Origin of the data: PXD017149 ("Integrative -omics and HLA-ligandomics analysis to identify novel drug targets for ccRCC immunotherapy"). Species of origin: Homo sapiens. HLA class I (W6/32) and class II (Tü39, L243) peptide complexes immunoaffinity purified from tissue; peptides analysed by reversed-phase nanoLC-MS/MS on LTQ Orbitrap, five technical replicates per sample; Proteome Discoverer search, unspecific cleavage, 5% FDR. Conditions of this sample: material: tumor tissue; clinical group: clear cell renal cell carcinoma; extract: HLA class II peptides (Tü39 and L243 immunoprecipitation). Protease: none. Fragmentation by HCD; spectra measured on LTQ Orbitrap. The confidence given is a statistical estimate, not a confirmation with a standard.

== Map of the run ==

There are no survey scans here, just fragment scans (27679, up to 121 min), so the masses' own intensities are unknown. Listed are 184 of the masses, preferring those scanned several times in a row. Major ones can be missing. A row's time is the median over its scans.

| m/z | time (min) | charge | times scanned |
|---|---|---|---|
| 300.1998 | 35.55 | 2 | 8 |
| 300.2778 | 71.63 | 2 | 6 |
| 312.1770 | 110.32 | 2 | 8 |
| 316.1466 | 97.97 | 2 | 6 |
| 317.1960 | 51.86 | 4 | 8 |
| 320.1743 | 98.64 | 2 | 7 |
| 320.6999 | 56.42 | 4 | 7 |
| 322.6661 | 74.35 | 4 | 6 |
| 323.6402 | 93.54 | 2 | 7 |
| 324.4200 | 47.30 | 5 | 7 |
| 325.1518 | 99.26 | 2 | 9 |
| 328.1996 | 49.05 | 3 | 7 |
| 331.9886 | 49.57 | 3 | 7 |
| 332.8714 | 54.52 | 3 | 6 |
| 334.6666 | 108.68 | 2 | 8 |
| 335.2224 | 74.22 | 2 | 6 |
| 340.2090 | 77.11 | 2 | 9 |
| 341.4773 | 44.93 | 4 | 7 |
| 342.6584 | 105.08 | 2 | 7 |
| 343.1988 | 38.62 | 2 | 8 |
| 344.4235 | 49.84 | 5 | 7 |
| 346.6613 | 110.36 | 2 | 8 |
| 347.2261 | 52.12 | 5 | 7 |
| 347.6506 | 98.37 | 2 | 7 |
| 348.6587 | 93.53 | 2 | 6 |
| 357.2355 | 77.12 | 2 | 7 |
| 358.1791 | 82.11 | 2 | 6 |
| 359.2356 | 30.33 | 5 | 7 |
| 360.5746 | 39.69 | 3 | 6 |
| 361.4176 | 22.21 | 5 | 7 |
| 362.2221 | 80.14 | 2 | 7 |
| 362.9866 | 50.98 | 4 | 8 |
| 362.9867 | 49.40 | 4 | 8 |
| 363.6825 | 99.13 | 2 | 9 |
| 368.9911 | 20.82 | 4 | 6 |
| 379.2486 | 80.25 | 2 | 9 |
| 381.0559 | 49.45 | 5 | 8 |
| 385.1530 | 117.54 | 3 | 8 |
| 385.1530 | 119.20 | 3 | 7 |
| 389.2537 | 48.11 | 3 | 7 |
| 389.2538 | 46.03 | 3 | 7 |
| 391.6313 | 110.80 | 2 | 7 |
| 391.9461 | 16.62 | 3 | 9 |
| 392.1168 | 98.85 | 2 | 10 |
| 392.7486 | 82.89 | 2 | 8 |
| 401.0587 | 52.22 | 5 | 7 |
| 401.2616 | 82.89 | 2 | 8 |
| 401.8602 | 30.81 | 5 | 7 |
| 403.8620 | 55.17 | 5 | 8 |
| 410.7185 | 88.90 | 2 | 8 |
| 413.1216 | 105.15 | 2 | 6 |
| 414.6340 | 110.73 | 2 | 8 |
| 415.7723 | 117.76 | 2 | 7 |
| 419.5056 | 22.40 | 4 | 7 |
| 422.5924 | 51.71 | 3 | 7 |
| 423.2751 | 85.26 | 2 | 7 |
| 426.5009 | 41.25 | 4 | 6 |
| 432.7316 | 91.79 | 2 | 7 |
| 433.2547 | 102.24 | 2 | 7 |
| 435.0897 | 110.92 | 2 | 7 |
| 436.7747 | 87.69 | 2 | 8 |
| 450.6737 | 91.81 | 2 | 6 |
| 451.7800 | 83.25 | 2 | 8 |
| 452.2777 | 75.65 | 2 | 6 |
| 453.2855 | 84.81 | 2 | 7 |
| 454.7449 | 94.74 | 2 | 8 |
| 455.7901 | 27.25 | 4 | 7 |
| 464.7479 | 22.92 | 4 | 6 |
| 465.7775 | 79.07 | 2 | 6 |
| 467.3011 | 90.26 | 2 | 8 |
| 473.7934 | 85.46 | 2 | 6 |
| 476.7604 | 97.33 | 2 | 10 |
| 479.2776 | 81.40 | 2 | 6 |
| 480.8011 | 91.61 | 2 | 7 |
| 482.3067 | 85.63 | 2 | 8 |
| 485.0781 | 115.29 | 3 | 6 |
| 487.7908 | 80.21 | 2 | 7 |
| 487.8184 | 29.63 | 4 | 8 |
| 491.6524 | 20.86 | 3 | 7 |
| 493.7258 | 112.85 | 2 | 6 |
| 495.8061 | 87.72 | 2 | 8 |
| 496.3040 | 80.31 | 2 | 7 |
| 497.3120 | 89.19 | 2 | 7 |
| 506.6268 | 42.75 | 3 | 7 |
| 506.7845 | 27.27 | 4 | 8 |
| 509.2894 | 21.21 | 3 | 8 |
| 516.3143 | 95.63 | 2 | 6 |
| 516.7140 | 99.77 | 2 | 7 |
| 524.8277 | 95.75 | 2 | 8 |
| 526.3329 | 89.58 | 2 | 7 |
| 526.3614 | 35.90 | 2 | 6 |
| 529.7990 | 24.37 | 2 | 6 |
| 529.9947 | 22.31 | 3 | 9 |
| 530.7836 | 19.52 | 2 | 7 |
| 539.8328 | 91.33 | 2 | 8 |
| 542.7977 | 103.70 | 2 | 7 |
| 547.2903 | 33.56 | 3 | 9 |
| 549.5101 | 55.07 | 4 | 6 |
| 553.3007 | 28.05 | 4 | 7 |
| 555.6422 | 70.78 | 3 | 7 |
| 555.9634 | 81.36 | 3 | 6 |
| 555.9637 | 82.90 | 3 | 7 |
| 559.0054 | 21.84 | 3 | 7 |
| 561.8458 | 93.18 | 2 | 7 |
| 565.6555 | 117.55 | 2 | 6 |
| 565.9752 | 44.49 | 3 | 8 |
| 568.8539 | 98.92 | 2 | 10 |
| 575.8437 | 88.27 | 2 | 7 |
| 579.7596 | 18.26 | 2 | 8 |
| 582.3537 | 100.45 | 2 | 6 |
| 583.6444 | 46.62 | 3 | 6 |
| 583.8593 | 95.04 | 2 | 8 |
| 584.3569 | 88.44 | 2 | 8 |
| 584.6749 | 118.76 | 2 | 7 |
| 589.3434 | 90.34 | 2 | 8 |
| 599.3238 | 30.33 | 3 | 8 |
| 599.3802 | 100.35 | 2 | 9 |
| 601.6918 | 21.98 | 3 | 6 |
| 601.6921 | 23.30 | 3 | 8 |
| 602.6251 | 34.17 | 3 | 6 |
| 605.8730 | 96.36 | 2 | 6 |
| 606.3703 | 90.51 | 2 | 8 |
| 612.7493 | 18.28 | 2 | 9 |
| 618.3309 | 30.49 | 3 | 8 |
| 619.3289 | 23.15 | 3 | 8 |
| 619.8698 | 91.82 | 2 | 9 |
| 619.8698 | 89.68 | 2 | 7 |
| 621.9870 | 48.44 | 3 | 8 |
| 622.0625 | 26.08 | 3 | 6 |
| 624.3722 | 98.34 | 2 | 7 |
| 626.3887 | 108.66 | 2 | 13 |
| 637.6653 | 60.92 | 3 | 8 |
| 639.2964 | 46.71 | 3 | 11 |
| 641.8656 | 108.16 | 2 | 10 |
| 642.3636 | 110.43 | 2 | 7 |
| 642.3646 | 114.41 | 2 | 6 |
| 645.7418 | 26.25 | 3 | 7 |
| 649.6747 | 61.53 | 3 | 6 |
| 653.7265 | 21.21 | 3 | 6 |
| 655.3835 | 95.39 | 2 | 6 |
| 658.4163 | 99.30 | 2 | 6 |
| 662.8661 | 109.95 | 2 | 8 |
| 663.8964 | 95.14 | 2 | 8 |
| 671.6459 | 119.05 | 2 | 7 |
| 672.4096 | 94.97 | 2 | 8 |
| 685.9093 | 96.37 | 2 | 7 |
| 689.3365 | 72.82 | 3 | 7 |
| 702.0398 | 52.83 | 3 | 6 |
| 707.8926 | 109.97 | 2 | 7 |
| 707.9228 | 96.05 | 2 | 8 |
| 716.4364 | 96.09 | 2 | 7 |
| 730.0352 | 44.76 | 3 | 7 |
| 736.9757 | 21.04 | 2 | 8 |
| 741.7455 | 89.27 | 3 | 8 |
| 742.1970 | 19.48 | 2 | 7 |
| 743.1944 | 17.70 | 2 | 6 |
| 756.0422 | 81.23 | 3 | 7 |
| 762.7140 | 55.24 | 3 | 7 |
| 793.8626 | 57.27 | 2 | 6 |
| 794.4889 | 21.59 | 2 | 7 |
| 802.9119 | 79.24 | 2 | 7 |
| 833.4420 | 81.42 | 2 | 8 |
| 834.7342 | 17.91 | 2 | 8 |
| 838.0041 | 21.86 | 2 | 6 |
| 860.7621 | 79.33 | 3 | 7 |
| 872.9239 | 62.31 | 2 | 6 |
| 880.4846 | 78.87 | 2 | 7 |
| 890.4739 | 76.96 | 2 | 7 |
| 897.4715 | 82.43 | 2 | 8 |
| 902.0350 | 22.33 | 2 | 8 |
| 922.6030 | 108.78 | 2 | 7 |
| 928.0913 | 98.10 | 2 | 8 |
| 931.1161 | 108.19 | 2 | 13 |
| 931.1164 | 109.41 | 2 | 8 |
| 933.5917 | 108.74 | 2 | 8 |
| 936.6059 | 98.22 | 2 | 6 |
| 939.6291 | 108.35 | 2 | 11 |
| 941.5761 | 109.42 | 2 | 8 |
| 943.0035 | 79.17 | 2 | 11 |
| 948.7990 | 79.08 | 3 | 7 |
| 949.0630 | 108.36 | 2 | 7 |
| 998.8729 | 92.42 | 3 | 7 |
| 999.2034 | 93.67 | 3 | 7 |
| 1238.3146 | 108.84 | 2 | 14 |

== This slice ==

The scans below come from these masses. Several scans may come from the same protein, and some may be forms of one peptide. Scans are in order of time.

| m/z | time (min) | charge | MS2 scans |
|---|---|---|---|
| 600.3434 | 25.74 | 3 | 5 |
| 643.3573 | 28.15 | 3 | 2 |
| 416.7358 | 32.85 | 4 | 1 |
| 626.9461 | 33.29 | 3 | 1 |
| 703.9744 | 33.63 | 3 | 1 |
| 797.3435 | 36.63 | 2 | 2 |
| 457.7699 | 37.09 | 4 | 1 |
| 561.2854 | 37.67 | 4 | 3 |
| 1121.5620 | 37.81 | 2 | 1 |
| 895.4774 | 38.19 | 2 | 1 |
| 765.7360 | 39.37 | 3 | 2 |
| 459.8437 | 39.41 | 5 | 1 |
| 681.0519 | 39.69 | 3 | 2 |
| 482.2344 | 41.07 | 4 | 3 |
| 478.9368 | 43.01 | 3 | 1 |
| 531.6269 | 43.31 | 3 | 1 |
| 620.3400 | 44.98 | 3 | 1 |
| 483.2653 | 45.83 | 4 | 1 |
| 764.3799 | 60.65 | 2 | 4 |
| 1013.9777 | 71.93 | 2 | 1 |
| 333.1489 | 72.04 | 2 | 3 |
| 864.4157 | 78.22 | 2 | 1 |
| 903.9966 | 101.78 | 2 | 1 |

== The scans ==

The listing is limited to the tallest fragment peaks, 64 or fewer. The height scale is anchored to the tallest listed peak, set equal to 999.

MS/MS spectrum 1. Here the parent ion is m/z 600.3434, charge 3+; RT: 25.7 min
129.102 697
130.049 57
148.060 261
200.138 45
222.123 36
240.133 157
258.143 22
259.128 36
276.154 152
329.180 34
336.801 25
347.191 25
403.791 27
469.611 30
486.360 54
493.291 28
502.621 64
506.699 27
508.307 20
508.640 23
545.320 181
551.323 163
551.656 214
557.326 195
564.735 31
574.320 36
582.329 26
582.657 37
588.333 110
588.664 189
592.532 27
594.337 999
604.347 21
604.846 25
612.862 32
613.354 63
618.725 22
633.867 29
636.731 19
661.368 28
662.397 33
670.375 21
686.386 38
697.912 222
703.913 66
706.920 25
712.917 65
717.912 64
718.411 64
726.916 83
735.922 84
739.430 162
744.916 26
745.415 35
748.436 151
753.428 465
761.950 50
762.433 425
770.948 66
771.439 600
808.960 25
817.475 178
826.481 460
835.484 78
Fragment annotation:
148.06 y1 +E
276.15 y2 +K
347.19 y3 +A
574.32 y5 +NL
686.39 y11++
735.92 y12++ +V
771.44 y13++ +A
835.48 y14++ +K
557.33 y14+++
258.14 b2 +EK
329.18 b3 +A
613.35 b10++
670.38 b11++ +N
726.92 b12++ +L
762.43 b13++ +A
826.48 b14++ +K
130.05 y1-H2O
259.13 y2-NH3
240.13 b2-H2O
604.35 b10-H2O++
661.37 b11-H2O++
717.91 b12-H2O++
753.43 b13-H2O++
817.48 b14-H2O++
594.34 prec-H2O+++
200.14 int(KA)
604.85 b10-H2O++ iso1
718.41 b12-H2O++ iso1
Sequence: EKAVLRKERDNLAKE
Probability correct: 0.99

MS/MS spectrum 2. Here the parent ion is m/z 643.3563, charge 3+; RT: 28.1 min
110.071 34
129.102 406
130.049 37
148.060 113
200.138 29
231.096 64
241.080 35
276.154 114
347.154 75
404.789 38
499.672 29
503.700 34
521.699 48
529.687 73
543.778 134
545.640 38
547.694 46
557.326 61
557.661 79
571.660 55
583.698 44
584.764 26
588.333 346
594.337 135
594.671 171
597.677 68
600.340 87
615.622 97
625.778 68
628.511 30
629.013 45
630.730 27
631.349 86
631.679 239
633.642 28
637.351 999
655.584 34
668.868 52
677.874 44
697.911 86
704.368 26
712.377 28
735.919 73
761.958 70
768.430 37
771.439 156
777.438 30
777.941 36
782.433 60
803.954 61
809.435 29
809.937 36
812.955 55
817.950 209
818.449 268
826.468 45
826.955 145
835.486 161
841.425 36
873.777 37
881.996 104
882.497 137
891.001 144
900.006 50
Against scan 1, the neutral mass is about 129.04 Da heavier. Recurring here: that scan's y1, y2, y12++, y13++, y14++ and y14+++. Shifted by that mass, divided by the ion's charge: that scan's b10++ to 677.87 (b11++ here), b13++ to 826.96 (b14++ here), b14++ to 891.00 (b15++ here).
Fragment annotation:
148.06 y1 +E
276.15 y2 +K
735.92 y12++
771.44 y13++ +A
835.49 y14++ +K
557.33 y14+++
900.01 y15++ +E
600.34 y15+++
826.47 b7
677.87 b11++
826.96 b14++ +NLA
891.00 b15++ +K
130.05 y1-H2O
241.08 b2-H2O
668.87 b11-H2O++
782.43 b13-H2O++
817.95 b14-H2O++
818.45 b14-NH3++
882.00 b15-H2O++
882.50 b15-NH3++
231.10 a2
637.35 prec-H2O+++
200.14 int(KA)
557.66 y14+++ iso1
Sequence: EEKAVLRKERDNLAKE
Probability correct: 0.99

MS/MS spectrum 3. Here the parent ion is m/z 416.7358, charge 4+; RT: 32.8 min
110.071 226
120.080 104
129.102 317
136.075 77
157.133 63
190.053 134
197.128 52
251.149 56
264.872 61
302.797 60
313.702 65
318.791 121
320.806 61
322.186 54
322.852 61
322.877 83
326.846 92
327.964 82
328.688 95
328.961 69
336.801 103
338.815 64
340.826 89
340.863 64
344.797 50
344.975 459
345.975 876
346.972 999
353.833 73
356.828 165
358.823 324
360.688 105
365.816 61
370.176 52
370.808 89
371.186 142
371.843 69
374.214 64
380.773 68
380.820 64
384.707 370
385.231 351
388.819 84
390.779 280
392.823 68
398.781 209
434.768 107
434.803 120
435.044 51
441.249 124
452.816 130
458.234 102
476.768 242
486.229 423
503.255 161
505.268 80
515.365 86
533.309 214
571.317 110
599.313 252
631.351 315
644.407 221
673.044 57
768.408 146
Fragment annotation:
374.21 y3 +AQR
503.26 y4 +E
631.35 y5 +K
768.41 y6 +H
384.71 y6++
441.25 y7++ +I
476.77 y8++ +A
533.31 y9++ +L
486.23 b4
599.31 b5 +I
458.23 a4
571.32 a5
322.19 int(AIH)
110.07 H immonium
Sequence: EREAILAIHKEAQR
Probability correct: 0.99

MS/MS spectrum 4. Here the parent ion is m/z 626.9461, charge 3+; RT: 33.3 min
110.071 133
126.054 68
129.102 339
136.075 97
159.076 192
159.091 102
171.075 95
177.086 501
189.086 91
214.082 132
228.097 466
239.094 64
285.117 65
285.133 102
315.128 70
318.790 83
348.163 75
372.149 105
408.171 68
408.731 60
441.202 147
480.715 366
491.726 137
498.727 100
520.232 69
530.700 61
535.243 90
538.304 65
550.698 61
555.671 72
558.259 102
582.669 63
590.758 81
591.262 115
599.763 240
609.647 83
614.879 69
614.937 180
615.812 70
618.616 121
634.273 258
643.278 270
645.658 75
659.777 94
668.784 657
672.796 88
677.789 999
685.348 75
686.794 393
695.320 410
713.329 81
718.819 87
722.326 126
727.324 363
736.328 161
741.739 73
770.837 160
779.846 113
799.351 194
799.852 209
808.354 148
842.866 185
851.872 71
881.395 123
Fragment annotation:
177.09 y2 +TG
408.17 y5 +SGS
558.26 b6
695.32 b7 +H
348.16 b7++
881.40 b8 +W
441.20 b8++
491.73 b9++ +T
535.24 b10++ +S
599.76 b11++ +E
643.28 b12++ +S
686.79 b13++ +S
736.33 b14++ +V
779.85 b15++ +S
808.35 b16++ +G
851.87 b17++ +S
159.08 y2-H2O
590.76 b11-H2O++
634.27 b12-H2O++
677.79 b13-H2O++
727.32 b14-H2O++
770.84 b15-H2O++
799.35 b16-H2O++
842.87 b17-H2O++
171.08 int(TS-H2O)
189.09 int(TS)
110.07 H immonium
159.09 W immonium
591.26 b11-H2O++ iso1
799.85 b16-H2O++ iso1
Sequence: ERGSAGHWTSESSVSGSTG
Probability correct: 0.99

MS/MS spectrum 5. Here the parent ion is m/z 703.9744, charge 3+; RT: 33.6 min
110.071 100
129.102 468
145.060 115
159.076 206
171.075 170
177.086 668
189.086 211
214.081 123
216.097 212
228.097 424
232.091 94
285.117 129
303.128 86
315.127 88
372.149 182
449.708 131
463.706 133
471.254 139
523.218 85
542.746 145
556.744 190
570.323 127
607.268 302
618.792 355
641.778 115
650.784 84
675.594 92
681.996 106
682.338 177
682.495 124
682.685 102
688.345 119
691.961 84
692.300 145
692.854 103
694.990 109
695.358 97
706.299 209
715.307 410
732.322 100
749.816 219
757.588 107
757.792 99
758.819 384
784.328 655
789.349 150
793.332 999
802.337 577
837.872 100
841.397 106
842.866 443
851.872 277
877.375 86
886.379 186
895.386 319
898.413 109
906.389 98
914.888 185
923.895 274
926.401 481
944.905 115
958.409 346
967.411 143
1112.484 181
Against scan 4, this peptide measures about 231.08 Da heavier. The peaks in common include that scan's y2. Shifted by that mass, divided by the ion's charge: scan 4's b6 to 789.35 (b9 here), b7 to 926.40 (b10 here), b7++ to 463.71 (b10++ here), b8 to 1112.48 (b11 here), b8++ to 556.74 (b11++ here).
Fragment annotation:
177.09 y2 +TG
145.06 b2 +GS
232.09 b3 +S
732.32 b8
789.35 b9 +G
926.40 b10 +H
463.71 b10++
1112.48 b11 +W
556.74 b11++
607.27 b12++ +T
650.78 b13++ +S
715.31 b14++ +E
758.82 b15++ +S
802.34 b16++ +S
851.87 b17++ +V
895.39 b18++ +S
923.90 b19++ +G
967.41 b20++ +S
159.08 y2-H2O
303.13 y4-H2O
214.08 b3-H2O
641.78 b13-H2O++
706.30 b14-H2O++
749.82 b15-H2O++
793.33 b16-H2O++
842.87 b17-H2O++
886.38 b18-H2O++
914.89 b19-H2O++
958.41 b20-H2O++
898.41 a10
171.08 int(TS-H2O)
189.09 int(TS)
216.10 int(GSA)
110.07 H immonium
Sequence: GSSERGSAGHWTSESSVSGSTG
Probability correct: 0.99

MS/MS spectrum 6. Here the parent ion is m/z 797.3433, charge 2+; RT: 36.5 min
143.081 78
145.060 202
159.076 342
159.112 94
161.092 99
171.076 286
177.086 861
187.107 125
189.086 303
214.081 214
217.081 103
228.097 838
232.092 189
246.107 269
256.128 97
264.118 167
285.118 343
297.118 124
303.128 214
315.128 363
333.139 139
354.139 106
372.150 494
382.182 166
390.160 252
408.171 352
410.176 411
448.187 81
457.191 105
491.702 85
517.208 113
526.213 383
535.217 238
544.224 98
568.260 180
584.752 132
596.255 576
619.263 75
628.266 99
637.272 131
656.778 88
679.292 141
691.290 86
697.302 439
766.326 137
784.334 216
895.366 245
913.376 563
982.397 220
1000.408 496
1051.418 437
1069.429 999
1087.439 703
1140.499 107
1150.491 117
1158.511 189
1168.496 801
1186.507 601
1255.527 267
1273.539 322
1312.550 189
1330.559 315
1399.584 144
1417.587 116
Against scan 4, the neutral mass is about 285.14 Da lighter. Recurring here: scan 4's y2 and y5. Moved by the same mass, divided by the ion's charge: that scan's b7 to 410.18 (b5 here), b8 to 596.26 (b6 here), b11++ to 457.19 (b9++ here), b13++ to 544.22 (b11++ here), b15++ to 637.27 (b13++ here).
Fragment annotation:
177.09 y2 +TG
264.12 y3 +S
408.17 y5 +SG
145.06 b2 +GS
410.18 b5 +AGH
596.26 b6 +W
697.30 b7 +T
784.33 b8 +S
913.38 b9 +E
457.19 b9++
1000.41 b10 +S
1087.44 b11 +S
544.22 b11++
1186.51 b12 +V
1273.54 b13 +S
637.27 b13++
1330.56 b14 +G
1417.59 b15 +S
159.08 y2-H2O
246.11 y3-H2O
303.13 y4-H2O
390.16 y5-H2O
679.29 b7-H2O
766.33 b8-H2O
895.37 b9-H2O
448.19 b9-H2O++
982.40 b10-H2O
491.70 b10-H2O++
1069.43 b11-H2O
535.22 b11-H2O++
1168.50 b12-H2O
584.75 b12-H2O++
1255.53 b13-H2O
628.27 b13-H2O++
1312.55 b14-H2O
656.78 b14-H2O++
1399.58 b15-H2O
382.18 a5
568.26 a6
1158.51 a12
159.11 int(SV-CO)
161.09 int(TS-CO)
171.08 int(TS-H2O)
187.11 int(SV)
189.09 int(TS)
214.08 int(SGS-H2O)
217.08 int(SE)
232.09 int(SGS)
333.14 int(SGST)
Sequence: GSAGHWTSESSVSGSTG
Probability correct: 0.99

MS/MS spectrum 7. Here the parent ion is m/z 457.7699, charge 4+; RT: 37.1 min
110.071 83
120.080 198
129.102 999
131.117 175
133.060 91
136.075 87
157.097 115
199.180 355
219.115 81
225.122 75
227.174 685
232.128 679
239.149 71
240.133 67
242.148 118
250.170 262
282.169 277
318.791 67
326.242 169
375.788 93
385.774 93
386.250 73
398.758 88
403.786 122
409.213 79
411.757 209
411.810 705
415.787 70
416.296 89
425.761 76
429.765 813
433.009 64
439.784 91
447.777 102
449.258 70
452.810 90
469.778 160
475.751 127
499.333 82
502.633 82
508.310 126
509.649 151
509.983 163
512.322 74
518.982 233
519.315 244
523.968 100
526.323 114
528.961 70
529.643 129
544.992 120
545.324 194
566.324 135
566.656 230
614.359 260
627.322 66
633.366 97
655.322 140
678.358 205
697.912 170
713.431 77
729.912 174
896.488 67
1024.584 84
Fragment annotation:
416.30 y3 +KRL
282.17 y4++ +M[Oxidation]
678.36 y5 +D
729.91 y12++
529.64 y13+++ +K
242.15 b2 +LQ
469.78 b8++
526.32 b9++ +L
633.37 b11++ +VD
566.32 b14+++ +M[Oxidation]KR
499.33 y4-CH4SO
545.32 y4-H2O
250.17 y4-CH4SO++
614.36 y5-CH4SO
713.43 y6-CH4SO
697.91 y12-CH4SO++
225.12 b2-NH3
566.66 b14+++ iso1
Sequence: LQKNVRAQLVDM[Oxidation]KRL
Probability correct: 0.99

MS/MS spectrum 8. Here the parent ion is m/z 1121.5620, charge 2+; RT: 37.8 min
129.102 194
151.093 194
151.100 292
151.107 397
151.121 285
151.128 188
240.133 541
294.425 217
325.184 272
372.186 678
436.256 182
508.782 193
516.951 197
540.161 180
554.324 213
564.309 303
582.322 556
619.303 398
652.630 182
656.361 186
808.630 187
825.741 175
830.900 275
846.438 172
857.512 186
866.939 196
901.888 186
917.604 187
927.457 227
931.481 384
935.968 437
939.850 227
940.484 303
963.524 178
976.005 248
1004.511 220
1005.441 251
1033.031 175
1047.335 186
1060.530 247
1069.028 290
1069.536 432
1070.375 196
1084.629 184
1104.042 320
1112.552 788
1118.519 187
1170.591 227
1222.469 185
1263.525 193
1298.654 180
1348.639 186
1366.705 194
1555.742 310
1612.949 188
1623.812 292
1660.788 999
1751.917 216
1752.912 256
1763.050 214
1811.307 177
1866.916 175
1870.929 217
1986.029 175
Fragment annotation:
619.30 y6
1005.44 y9 +EQE
1118.52 y10 +I
1660.79 y15
830.90 y15++
1870.93 y17 +PL
935.97 y17++
372.19 b3 +EKN
582.32 b5 +PL
1366.71 b12
1623.81 b14 +QE
1751.92 b15 +K
940.48 b16++ +Q
976.01 b17++ +A
1004.51 b18++ +G
1069.03 b19++ +E
927.46 y17-NH3++
240.13 b2-H2O
564.31 b5-H2O
931.48 b16-H2O++
1060.53 b19-NH3++
554.32 a5
1112.55 prec-H2O++
325.18 int(NPL)
656.36 int(PSKETI)
1069.54 b19++ iso1
1752.91 b15 iso1
Sequence: EKNPLPSKETIEQEKQAGES
Probability correct: 0.99

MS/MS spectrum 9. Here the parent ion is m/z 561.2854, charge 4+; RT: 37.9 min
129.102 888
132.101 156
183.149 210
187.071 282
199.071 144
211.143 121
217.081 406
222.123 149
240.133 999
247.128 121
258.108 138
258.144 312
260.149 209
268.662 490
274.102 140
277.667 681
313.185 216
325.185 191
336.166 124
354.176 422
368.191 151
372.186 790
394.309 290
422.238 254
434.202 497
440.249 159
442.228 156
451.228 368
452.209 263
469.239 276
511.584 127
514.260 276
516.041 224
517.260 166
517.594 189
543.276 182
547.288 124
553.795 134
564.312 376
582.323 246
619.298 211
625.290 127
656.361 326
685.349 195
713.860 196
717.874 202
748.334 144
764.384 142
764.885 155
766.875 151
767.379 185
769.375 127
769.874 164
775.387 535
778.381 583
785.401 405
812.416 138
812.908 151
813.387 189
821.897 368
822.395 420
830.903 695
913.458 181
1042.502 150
The same neutral mass as scan 8, at another charge and at about the same time. The peaks in common include scan 8's b3, b5, y6 and y15++.
Fragment annotation:
619.30 y6
830.90 y15++
258.14 b2 +EK
372.19 b3 +N
469.24 b4 +P
582.32 b5 +L
812.42 b14++
217.08 y2-H2O
274.10 y3-H2O
821.90 y15-H2O++
822.40 y15-NH3++
240.13 b2-H2O
354.18 b3-H2O
451.23 b4-H2O
452.21 b4-NH3
564.31 b5-H2O
553.80 b10-H2O++
258.11 int(AGE)
313.19 int(PSK)
325.19 int(NPL)
422.24 int(NPLP)
442.23 int(PSKE)
514.26 int(QEKQ)
543.28 int(PSKET)
656.36 int(PSKETI)
Sequence: EKNPLPSKETIEQEKQAGES
Probability correct: 0.90

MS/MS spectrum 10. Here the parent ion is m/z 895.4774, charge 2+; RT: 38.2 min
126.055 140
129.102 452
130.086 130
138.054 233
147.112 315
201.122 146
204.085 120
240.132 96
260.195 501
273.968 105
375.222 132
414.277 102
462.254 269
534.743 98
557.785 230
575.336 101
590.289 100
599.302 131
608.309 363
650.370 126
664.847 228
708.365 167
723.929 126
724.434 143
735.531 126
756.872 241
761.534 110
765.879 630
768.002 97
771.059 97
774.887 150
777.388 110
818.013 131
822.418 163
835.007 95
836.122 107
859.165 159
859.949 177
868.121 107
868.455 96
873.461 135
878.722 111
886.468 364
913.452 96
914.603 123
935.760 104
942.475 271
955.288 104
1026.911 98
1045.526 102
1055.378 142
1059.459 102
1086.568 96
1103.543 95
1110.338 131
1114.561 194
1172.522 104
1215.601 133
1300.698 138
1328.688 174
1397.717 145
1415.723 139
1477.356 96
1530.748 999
Fragment annotation:
147.11 y1 +K
260.20 y2 +I
375.22 y3 +D
462.25 y4 +S
575.34 y5 +L
774.89 y13++
650.37 b5
942.48 b7 +YE
1114.56 b9 +TA
557.79 b9++
1215.60 b10 +T
608.31 b10++
1328.69 b11 +L
664.85 b11++
1415.72 b12 +S
708.37 b12++
1530.75 b13 +D
765.88 b13++
822.42 b14++ +I
129.10 y1-H2O
130.09 y1-NH3
599.30 b10-H2O++
1397.72 b12-H2O
756.87 b13-H2O++
1086.57 a9
1300.70 a11
886.47 prec-H2O++
201.12 int(LS)
Sequence: LKHRDYETATLSDIK
Probability correct: 0.99

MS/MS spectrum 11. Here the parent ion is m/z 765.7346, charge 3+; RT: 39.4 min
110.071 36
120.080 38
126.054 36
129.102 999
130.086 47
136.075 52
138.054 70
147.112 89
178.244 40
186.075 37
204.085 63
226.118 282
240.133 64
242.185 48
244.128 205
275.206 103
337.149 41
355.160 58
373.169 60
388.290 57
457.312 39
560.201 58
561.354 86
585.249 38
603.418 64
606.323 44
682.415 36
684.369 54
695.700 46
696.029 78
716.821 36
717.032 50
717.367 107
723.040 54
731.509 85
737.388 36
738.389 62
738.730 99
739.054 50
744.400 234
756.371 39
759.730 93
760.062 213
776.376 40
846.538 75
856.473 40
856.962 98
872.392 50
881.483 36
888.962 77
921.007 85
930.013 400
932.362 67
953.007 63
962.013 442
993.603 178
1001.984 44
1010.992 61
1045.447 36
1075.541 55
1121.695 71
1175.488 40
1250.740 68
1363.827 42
Fragment annotation:
147.11 y1 +K
275.21 y2 +K
388.29 y3 +L
603.42 y5 +SK
731.51 y6 +K
846.54 y7 +D
993.60 y8 +F
1121.70 y9 +K
561.35 y9++
1250.74 y10 +E
1363.83 y11 +I
682.42 y11++
962.01 y16++
373.17 b3 +[Acetyl]-SDK
585.25 b5 +PD
932.36 b8 +M[Oxidation]AE
1045.45 b9 +I
1010.99 b17++
129.10 y1-H2O
130.09 y1-NH3
930.01 y16-CH4SO++
953.01 y16-H2O++
355.16 b3-H2O
716.82 b12-NH3++
1001.98 b17-H2O++
744.40 prec-CH4SO+++
759.73 prec-H2O+++
760.06 prec-NH3+++
457.31 int(KSKL)
560.20 int(PDM[Oxidation]AE)
120.08 F immonium
Sequence: [Acetyl]-SDKPDM[Oxidation]AEIEKFDKSKLKK
Probability correct: 0.98

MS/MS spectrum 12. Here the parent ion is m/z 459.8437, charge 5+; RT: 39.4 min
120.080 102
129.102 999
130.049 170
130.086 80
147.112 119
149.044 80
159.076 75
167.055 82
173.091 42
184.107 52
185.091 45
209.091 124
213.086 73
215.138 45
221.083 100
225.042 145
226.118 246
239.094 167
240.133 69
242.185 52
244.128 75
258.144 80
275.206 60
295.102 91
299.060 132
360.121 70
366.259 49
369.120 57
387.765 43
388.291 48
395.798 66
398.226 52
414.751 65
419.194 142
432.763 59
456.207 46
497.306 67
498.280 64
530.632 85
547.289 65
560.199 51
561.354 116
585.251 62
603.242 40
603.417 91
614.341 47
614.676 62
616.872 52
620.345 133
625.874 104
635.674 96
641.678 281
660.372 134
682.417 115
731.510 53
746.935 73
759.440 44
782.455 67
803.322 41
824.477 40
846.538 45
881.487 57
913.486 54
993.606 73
The same neutral mass as scan 11, in a different charge state and at about the same time. The peaks in common include scan 11's y2, y3, y5, y6, y7, y8, y9++ and y11++.
Fragment annotation:
147.11 y1 +K
275.21 y2 +K
388.29 y3 +L
603.42 y5 +SK
731.51 y6 +K
366.26 y6++
846.54 y7 +D
993.61 y8 +F
497.31 y8++
561.35 y9++ +K
625.87 y10++ +E
682.42 y11++ +I
746.94 y12++ +E
782.46 y13++ +A
913.49 y15++ +DM[Oxidation]
641.68 y16+++ +P
130.05 b1 +[Acetyl]-S
585.25 b5
803.32 b7 +M[Oxidation]A
129.10 y1-H2O
130.09 y1-NH3
616.87 y10-H2O++
881.49 y15-CH4SO++
360.12 int(PDM[Oxidation])
456.21 int(DKPD)
560.20 int(PDM[Oxidation]AE)
120.08 F immonium
Sequence: [Acetyl]-SDKPDM[Oxidation]AEIEKFDKSKLKK
Probability correct: 0.99

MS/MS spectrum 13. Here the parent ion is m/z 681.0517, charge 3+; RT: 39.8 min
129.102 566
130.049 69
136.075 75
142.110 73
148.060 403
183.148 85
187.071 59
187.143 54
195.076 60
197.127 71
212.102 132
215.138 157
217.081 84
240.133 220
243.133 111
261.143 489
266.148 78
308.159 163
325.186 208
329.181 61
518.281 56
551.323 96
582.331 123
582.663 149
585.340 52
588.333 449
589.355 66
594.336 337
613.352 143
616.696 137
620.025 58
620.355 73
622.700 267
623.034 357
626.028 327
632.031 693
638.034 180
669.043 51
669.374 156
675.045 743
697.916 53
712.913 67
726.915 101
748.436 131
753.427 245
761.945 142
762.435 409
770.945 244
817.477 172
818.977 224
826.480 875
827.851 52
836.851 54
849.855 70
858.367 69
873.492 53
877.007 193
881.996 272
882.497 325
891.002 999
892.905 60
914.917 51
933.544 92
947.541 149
Compared with scan 1, the neutral mass is about 242.12 Da heavier. Recurring here: that scan's b3, b10++, b12++, b13++, b14++ and y1. Moved by the same mass, divided by the ion's charge: scan 1's y2 to 518.28 (y4 here), y14+++ to 638.03 (y16+++ here).
Fragment annotation:
148.06 y1 +E
261.14 y2 +L
518.28 y4 +KE
638.03 y16+++
329.18 b3 +EKA
613.35 b10++
726.92 b12++ +NL
762.44 b13++ +A
826.48 b14++ +K
891.00 b15++ +E
947.54 b16++ +L
130.05 y1-H2O
243.13 y2-H2O
240.13 b2-H2O
753.43 b13-H2O++
817.48 b14-H2O++
882.00 b15-H2O++
882.50 b15-NH3++
675.05 prec-H2O+++
Sequence: EKAVLRKERDNLAKELE
Probability correct: 0.85
Lower-ranked matches: KEAVLRKERDNLAKELE [0.05]

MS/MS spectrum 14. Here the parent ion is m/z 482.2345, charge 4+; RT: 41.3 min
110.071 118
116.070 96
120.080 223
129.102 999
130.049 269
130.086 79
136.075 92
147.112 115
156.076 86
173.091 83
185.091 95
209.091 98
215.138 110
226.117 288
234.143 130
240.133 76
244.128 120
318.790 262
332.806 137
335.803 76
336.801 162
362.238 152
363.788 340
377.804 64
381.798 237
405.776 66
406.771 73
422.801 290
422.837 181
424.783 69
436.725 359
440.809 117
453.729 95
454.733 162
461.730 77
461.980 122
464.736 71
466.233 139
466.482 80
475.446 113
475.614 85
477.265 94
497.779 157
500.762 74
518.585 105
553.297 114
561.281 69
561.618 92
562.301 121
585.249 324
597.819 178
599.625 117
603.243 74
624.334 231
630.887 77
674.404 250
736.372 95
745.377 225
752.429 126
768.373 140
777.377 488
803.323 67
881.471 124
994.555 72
Against scan 11, this peptide measures about 369.27 Da lighter. Recurring here: that scan's b5 and y1. Shifted by that mass: that scan's y5 to 234.14 (y2 here), y6 to 362.24 (y3 here), y7 to 477.27 (y4 here), y8 to 624.33 (y5 here), y9 to 752.43 (y6 here).
Fragment annotation:
147.11 y1 +K
234.14 y2 +S
362.24 y3 +K
477.27 y4 +D
624.33 y5 +F
752.43 y6 +K
881.47 y7 +E
994.56 y8 +I
497.78 y8++
562.30 y9++ +E
597.82 y10++ +A
777.38 y13++ +PDM[Oxidation]
518.59 y13+++
561.28 y14+++ +K
599.63 y15+++ +D
130.05 b1 +[Acetyl]-S
585.25 b5
803.32 b7 +M[Oxidation]A
129.10 y1-H2O
130.09 y1-NH3
553.30 y9-H2O++
745.38 y13-CH4SO++
768.37 y13-H2O++
466.23 prec-CH4SO++++
120.08 F immonium
466.48 prec-CH4SO++++ iso1
561.62 y14+++ iso1
Sequence: [Acetyl]-SDKPDM[Oxidation]AEIEKFDKSK
Probability correct: 0.99

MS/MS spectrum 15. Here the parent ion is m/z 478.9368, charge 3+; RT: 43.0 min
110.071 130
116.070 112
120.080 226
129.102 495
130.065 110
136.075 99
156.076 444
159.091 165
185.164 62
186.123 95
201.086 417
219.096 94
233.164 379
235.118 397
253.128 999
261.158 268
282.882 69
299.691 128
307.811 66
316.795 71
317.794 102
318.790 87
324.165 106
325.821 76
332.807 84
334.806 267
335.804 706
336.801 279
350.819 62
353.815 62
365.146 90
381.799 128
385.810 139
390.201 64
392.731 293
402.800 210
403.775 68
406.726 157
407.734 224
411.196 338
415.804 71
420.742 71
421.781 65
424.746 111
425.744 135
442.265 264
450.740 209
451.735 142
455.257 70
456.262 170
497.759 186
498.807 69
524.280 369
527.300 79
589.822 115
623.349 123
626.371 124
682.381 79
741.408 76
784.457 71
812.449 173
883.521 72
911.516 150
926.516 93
Fragment annotation:
156.08 y1 +H
253.13 y2 +P
324.17 y3 +A
411.20 y4 +S
524.28 y5 +I
623.35 y6 +V
589.82 y10++
682.38 y12++ +GK
455.26 y12+++
527.30 b5
626.37 b6 +V
812.45 b7 +W
406.73 b7++
911.52 b8 +V
456.26 b8++
235.12 y2-H2O
120.08 b3-H2O++
784.46 a7
883.52 a8
110.07 H immonium
159.09 W immonium
Sequence: AGKNRVWVISAPH
Probability correct: 0.99

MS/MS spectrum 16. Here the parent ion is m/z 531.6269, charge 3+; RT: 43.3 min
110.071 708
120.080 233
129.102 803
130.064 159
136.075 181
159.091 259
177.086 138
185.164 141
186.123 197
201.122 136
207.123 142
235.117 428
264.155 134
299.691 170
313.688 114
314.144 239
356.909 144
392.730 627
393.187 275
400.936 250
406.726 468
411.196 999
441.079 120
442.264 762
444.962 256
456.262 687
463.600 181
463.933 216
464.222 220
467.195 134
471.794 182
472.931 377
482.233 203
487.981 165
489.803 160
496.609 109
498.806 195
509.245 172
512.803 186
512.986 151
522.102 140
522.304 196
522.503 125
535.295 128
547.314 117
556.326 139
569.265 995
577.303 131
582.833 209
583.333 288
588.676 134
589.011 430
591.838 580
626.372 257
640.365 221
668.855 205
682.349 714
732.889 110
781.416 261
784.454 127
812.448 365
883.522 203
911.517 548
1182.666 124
Against scan 15, this peptide measures about 158.07 Da heavier. The peaks in common include scan 15's b6, b7, b7++, b8 and b8++. Shifted by that mass: scan 15's y1 to 314.14 (y3 here), y2 to 411.20 (y4 here), y3 to 482.23 (y5 here), y4 to 569.27 (y6 here), y5 to 682.35 (y7 here).
Fragment annotation:
177.09 y2 +AS
314.14 y3 +H
411.20 y4 +P
482.23 y5 +A
569.27 y6 +S
682.35 y7 +I
781.42 y8 +V
668.86 y12++
264.16 b5++
626.37 b6 +V
313.69 b6++
812.45 b7 +W
406.73 b7++
911.52 b8 +V
456.26 b8++
512.80 b9++ +I
1182.67 b11 +SA
591.84 b11++
640.37 b12++ +P
393.19 y4-H2O
464.22 y5-H2O
120.08 b3-H2O++
547.31 b10-H2O++
582.83 b11-H2O++
784.45 a7
883.52 a8
186.12 int(GK)
201.12 int(IS)
207.12 int(PH-CO)
235.12 int(PH)
110.07 H immonium
159.09 W immonium
583.33 b11-H2O++ iso1
Sequence: AGKNRVWVISAPHAS
Probability correct: 0.99

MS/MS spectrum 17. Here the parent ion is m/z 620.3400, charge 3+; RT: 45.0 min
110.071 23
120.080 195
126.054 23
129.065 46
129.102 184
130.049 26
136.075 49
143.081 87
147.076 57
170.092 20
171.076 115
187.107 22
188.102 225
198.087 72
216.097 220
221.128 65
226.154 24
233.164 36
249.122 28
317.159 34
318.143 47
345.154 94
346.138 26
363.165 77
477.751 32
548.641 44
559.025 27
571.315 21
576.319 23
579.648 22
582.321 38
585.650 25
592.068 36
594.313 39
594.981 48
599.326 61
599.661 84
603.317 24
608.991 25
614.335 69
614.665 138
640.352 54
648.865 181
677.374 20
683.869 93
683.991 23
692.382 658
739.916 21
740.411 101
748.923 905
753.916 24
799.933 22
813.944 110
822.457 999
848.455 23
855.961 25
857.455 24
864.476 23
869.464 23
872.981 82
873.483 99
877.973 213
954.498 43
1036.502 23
Fragment annotation:
147.08 y1 +Q
648.87 y10++
692.38 y11++ +S
748.92 y12++ +I
822.46 y13++ +F
548.64 y13+++
872.98 y14++ +T
582.32 y14+++
216.10 b2 +NT
363.17 b3 +F
129.07 y1-H2O
130.05 y1-NH3
640.35 y10-NH3++
683.87 y11-NH3++
739.92 y12-H2O++
740.41 y12-NH3++
813.94 y13-NH3++
198.09 b2-H2O
345.15 b3-H2O
346.14 b3-NH3
848.46 b14-NH3++
188.10 a2
614.34 prec-H2O+++
614.67 prec-NH3+++
221.13 int(TF-CO)
249.12 int(TF)
120.08 F immonium
873.48 y14++ iso1
Sequence: NTFISPQQRWRAKVQ
Probability correct: 0.90

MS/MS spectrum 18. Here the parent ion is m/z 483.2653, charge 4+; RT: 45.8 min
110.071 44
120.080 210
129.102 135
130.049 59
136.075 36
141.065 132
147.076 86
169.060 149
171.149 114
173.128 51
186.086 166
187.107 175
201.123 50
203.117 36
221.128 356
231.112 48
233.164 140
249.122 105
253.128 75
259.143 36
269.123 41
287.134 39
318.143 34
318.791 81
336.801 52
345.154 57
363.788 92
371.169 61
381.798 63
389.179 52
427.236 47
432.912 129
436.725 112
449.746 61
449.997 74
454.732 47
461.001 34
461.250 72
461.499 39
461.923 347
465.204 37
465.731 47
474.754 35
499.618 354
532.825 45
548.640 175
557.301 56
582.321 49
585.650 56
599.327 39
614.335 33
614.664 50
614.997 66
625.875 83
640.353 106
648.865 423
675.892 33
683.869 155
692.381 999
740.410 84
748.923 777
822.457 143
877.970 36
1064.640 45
Relative to scan 17, the neutral mass is about 71.03 Da heavier. The peaks in common include that scan's y1, y10++, y11++, y12++, y13++, y13+++ and y14+++. Moved by the same mass: that scan's b2 to 287.13 (b3 here).
Fragment annotation:
147.08 y1 +Q
648.87 y10++
432.91 y10+++
692.38 y11++ +S
461.92 y11+++
748.92 y12++ +I
499.62 y12+++
822.46 y13++ +F
548.64 y13+++
582.32 y14+++ +T
186.09 b2 +AN
287.13 b3 +T
130.05 y1-NH3
640.35 y10-NH3++
683.87 y11-NH3++
740.41 y12-NH3++
169.06 b2-NH3
269.12 b3-H2O
173.13 int(IS-CO)
201.12 int(IS)
221.13 int(TF-CO)
231.11 int(TF-H2O)
249.12 int(TF)
120.08 F immonium
Sequence: ANTFISPQQRWRAKVQ
Probability correct: 0.90

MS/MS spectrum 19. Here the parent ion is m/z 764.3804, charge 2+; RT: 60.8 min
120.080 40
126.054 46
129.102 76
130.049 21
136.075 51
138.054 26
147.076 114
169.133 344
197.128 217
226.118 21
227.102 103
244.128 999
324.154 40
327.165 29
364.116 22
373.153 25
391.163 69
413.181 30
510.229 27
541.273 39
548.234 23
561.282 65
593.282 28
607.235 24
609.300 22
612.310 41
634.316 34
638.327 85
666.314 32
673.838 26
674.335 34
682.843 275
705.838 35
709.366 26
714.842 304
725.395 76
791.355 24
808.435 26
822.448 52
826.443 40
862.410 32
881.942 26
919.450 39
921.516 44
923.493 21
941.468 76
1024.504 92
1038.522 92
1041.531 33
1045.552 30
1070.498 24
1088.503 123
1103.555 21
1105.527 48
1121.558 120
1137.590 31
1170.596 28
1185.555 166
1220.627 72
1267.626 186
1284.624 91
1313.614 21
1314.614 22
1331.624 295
Fragment annotation:
147.08 y1 +Q
244.13 y2 +P
391.16 y3 +M[Oxidation]
607.24 y5 +TD
791.36 y7 +AL
919.45 y8 +K
1105.53 y9 +W
1331.62 y11 +PE
666.31 y11++
714.84 y12++ +P
197.13 b2 +VP
609.30 b5 +PEW
808.44 b7 +KA
921.52 b8 +L
1137.59 b10 +TD
1284.62 b11 +M[Oxidation]
130.05 y1-NH3
226.12 y2-H2O
227.10 y2-NH3
327.17 y3-CH4SO
373.15 y3-H2O
1041.53 y9-CH4SO
1088.50 y9-NH3
1267.63 y11-CH4SO
1313.61 y11-H2O
634.32 y11-CH4SO++
682.84 y12-CH4SO++
705.84 y12-H2O++
1220.63 b11-CH4SO
169.13 a2
324.15 int(PPE)
364.12 int(TDM[Oxidation])
413.18 int(PEW)
510.23 int(PPEW)
541.27 int(PEWK)
612.31 int(PEWKA)
638.33 int(PPEWK)
709.37 int(PPEWKA)
725.40 int(PEWKAL)
1314.61 y11-H2O iso1
Sequence: VPPEWKALTDM[Oxidation]PQ
Probability correct: 0.99

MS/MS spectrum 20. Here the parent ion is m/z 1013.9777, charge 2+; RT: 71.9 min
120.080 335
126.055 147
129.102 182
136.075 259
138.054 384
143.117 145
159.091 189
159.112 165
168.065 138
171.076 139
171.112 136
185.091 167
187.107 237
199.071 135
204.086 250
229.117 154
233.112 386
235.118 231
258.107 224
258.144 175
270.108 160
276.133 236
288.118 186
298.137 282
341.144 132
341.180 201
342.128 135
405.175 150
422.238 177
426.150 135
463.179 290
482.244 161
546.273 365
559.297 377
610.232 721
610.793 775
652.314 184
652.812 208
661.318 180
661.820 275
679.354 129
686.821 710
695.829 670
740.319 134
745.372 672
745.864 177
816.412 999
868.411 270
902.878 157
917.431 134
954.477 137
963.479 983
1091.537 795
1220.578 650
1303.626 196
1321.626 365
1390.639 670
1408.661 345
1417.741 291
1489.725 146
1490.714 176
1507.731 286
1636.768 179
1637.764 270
Fragment annotation:
233.11 y2 +VD
235.12 b2 +HP
559.30 b5 +PVQ
745.37 b6 +W
816.41 b7 +A
963.48 b8 +F
1091.54 b9 +Q
546.27 b9++
1220.58 b10 +E
610.79 b10++
1321.63 b11 +T
661.32 b11++
1408.66 b12 +S
1507.73 b13 +V
1636.77 b14 +E
1303.63 b11-H2O
652.31 b11-H2O++
1390.64 b12-H2O
695.83 b12-H2O++
1489.73 b13-H2O
143.12 int(AV-CO)
159.11 int(SV-CO)
171.11 int(AV)
187.11 int(SV)
229.12 int(VE)
258.11 int(QE)
258.14 int(SAV)
270.11 int(ESA-H2O)
276.13 int(FQ)
288.12 int(ESA)
405.18 int(FQE)
422.24 int(PPVQ)
679.35 int(PPVQWA)
120.08 F immonium
159.09 W immonium
652.81 b11-H2O++ iso1
661.82 b11++ iso1
1637.76 b14 iso1
Sequence: HPPVQWAFQETSVESAVD
Probability correct: 0.99

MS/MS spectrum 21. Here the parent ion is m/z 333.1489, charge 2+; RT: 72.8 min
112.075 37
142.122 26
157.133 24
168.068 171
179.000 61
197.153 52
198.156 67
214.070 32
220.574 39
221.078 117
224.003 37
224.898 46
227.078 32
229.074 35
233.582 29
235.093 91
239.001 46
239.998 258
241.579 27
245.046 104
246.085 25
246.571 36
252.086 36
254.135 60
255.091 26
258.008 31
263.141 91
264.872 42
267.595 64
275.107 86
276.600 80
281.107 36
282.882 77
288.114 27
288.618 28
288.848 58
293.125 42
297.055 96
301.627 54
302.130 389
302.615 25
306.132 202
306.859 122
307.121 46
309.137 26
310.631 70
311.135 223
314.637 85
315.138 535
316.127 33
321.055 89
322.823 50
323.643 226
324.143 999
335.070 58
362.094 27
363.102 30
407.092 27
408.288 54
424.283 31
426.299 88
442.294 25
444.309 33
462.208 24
Fragment annotation: nothing assigned
Sequence: unidentified

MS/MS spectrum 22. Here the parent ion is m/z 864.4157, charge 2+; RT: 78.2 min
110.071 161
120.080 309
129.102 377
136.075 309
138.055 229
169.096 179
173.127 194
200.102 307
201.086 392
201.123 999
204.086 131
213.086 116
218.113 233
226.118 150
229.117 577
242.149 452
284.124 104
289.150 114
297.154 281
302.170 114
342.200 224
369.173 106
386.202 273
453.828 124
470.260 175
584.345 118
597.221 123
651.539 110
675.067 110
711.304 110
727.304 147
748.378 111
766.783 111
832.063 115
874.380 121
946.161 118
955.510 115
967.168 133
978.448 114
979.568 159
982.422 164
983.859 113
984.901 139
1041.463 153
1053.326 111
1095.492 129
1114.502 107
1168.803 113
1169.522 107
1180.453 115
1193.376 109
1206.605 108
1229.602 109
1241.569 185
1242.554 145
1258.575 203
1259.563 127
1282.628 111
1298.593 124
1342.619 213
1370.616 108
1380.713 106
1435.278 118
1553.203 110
Fragment annotation:
218.11 y2 +QA
289.15 y3 +A
386.20 y4 +P
982.42 y9
1095.49 y10 +I
1258.58 y11 +Y
229.12 b2 +DI
342.20 b3 +L
470.26 b4 +Q
1241.57 b10
1342.62 b11 +T
200.10 y2-H2O
201.09 y2-NH3
369.17 y4-NH3
201.12 a2
297.15 int(PAQ)
110.07 H immonium
136.08 Y immonium
Sequence: DILQYIQDHDTPAQA
Probability correct: 0.99

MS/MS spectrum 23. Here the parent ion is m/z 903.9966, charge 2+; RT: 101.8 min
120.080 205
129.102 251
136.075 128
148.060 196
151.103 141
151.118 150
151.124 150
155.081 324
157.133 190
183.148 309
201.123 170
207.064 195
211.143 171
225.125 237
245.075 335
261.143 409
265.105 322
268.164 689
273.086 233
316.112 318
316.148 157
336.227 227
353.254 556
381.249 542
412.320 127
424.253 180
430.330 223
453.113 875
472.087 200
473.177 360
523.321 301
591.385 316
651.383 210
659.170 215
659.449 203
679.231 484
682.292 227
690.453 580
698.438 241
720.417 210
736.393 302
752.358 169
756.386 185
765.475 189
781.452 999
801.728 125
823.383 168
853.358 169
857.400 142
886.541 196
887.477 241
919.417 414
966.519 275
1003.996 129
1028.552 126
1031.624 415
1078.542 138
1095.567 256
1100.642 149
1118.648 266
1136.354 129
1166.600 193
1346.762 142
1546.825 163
Fragment annotation:
148.06 y1 +E
261.14 y2 +I
155.08 b2 +GP
268.16 b3 +I
381.25 b4 +L
591.39 b6 +PI
690.45 b7 +V
1031.62 b10 +NVQ
1118.65 b11 +S
1346.76 b13 +LD
1546.83 b15 +EA
886.54 b9-NH3
1100.64 b11-H2O
353.25 a4
316.11 int(DEA)
316.15 int(SLD)
424.25 int(PIVN)
523.32 int(PIVNV)
651.38 int(PIVNVQ)
Sequence: GPILPIVNVQSLDEAIE
Probability correct: 0.99

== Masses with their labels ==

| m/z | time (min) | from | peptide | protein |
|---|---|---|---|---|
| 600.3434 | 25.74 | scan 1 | EKAVLRKERDNLAKE | PLVAP |
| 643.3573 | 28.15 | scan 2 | EEKAVLRKERDNLAKE | PLVAP |
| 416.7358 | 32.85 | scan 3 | EREAILAIHKEAQR | ACTN4 |
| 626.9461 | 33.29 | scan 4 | ERGSAGHWTSESSVSGSTG | FGA |
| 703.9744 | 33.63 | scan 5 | GSSERGSAGHWTSESSVSGSTG | FGA |
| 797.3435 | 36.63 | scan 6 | GSAGHWTSESSVSGSTG | FGA |
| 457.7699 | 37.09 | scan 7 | LQKNVRAQLVDM[Oxidation]KRL | FGA |
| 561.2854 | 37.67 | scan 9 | EKNPLPSKETIEQEKQAGES | TMSB4X |
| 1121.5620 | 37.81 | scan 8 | EKNPLPSKETIEQEKQAGES | TMSB4X |
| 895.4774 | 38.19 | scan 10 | LKHRDYETATLSDIK | ACTN4 |
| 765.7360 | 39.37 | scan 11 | [Acetyl]-SDKPDM[Oxidation]AEIEKFDKSKLKK | TMSB4X |
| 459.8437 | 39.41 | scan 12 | [Acetyl]-SDKPDM[Oxidation]AEIEKFDKSKLKK | TMSB4X |
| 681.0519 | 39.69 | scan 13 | EKAVLRKERDNLAKELE | PLVAP |
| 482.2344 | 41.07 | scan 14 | [Acetyl]-SDKPDM[Oxidation]AEIEKFDKSK | TMSB4X |
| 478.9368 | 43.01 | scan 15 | AGKNRVWVISAPH | CCDC80 |
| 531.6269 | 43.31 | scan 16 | AGKNRVWVISAPHAS | CCDC80 |
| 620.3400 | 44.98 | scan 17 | NTFISPQQRWRAKVQ | MGP |
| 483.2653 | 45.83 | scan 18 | ANTFISPQQRWRAKVQ | MGP |
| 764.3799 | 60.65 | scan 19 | VPPEWKALTDM[Oxidation]PQ | FGA |
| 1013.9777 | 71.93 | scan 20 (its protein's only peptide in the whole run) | HPPVQWAFQETSVESAVD | RARRES2 (rests on one peptide) |
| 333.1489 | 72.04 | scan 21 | not assigned | - |
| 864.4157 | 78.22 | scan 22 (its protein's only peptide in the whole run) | DILQYIQDHDTPAQA | HS1BP3 (rests on one peptide) |
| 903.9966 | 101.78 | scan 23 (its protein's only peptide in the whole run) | GPILPIVNVQSLDEAIE | ALDH3B1 (rests on one peptide) |

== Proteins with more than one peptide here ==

- Scans 1, 2 and 13: 3 peptides of Plasmalemma vesicle-associated protein (PLVAP, Q9BX97). These scans cover residues 349-366 of its 442 residues.
- Scans 3 and 10: 2 peptides of Alpha-actinin-4 (ACTN4, O43707). These scans cover residues 436-450 and 583-596 of its 911 residues.
- Scans 4, 5, 6, 7 and 19: 5 peptides of Fibrinogen alpha chain (FGA, P02671). These scans cover residues 155-169, 244-256 and 363-384 of its 866 residues.
- Scans 8, 9, 11, 12 and 14: 3 peptides of Thymosin beta-4 (TMSB4X, P62328). These scans cover residues 2-20 and 25-44 of its 44 residues.
- Scans 15 and 16: 2 peptides of Coiled-coil domain-containing protein 80 (CCDC80, Q76M96). These scans cover residues 146-160 of its 950 residues.
- Scans 17 and 18: 2 peptides of Matrix Gla protein (MGP, P08493). These scans cover residues 40-55 of its 103 residues.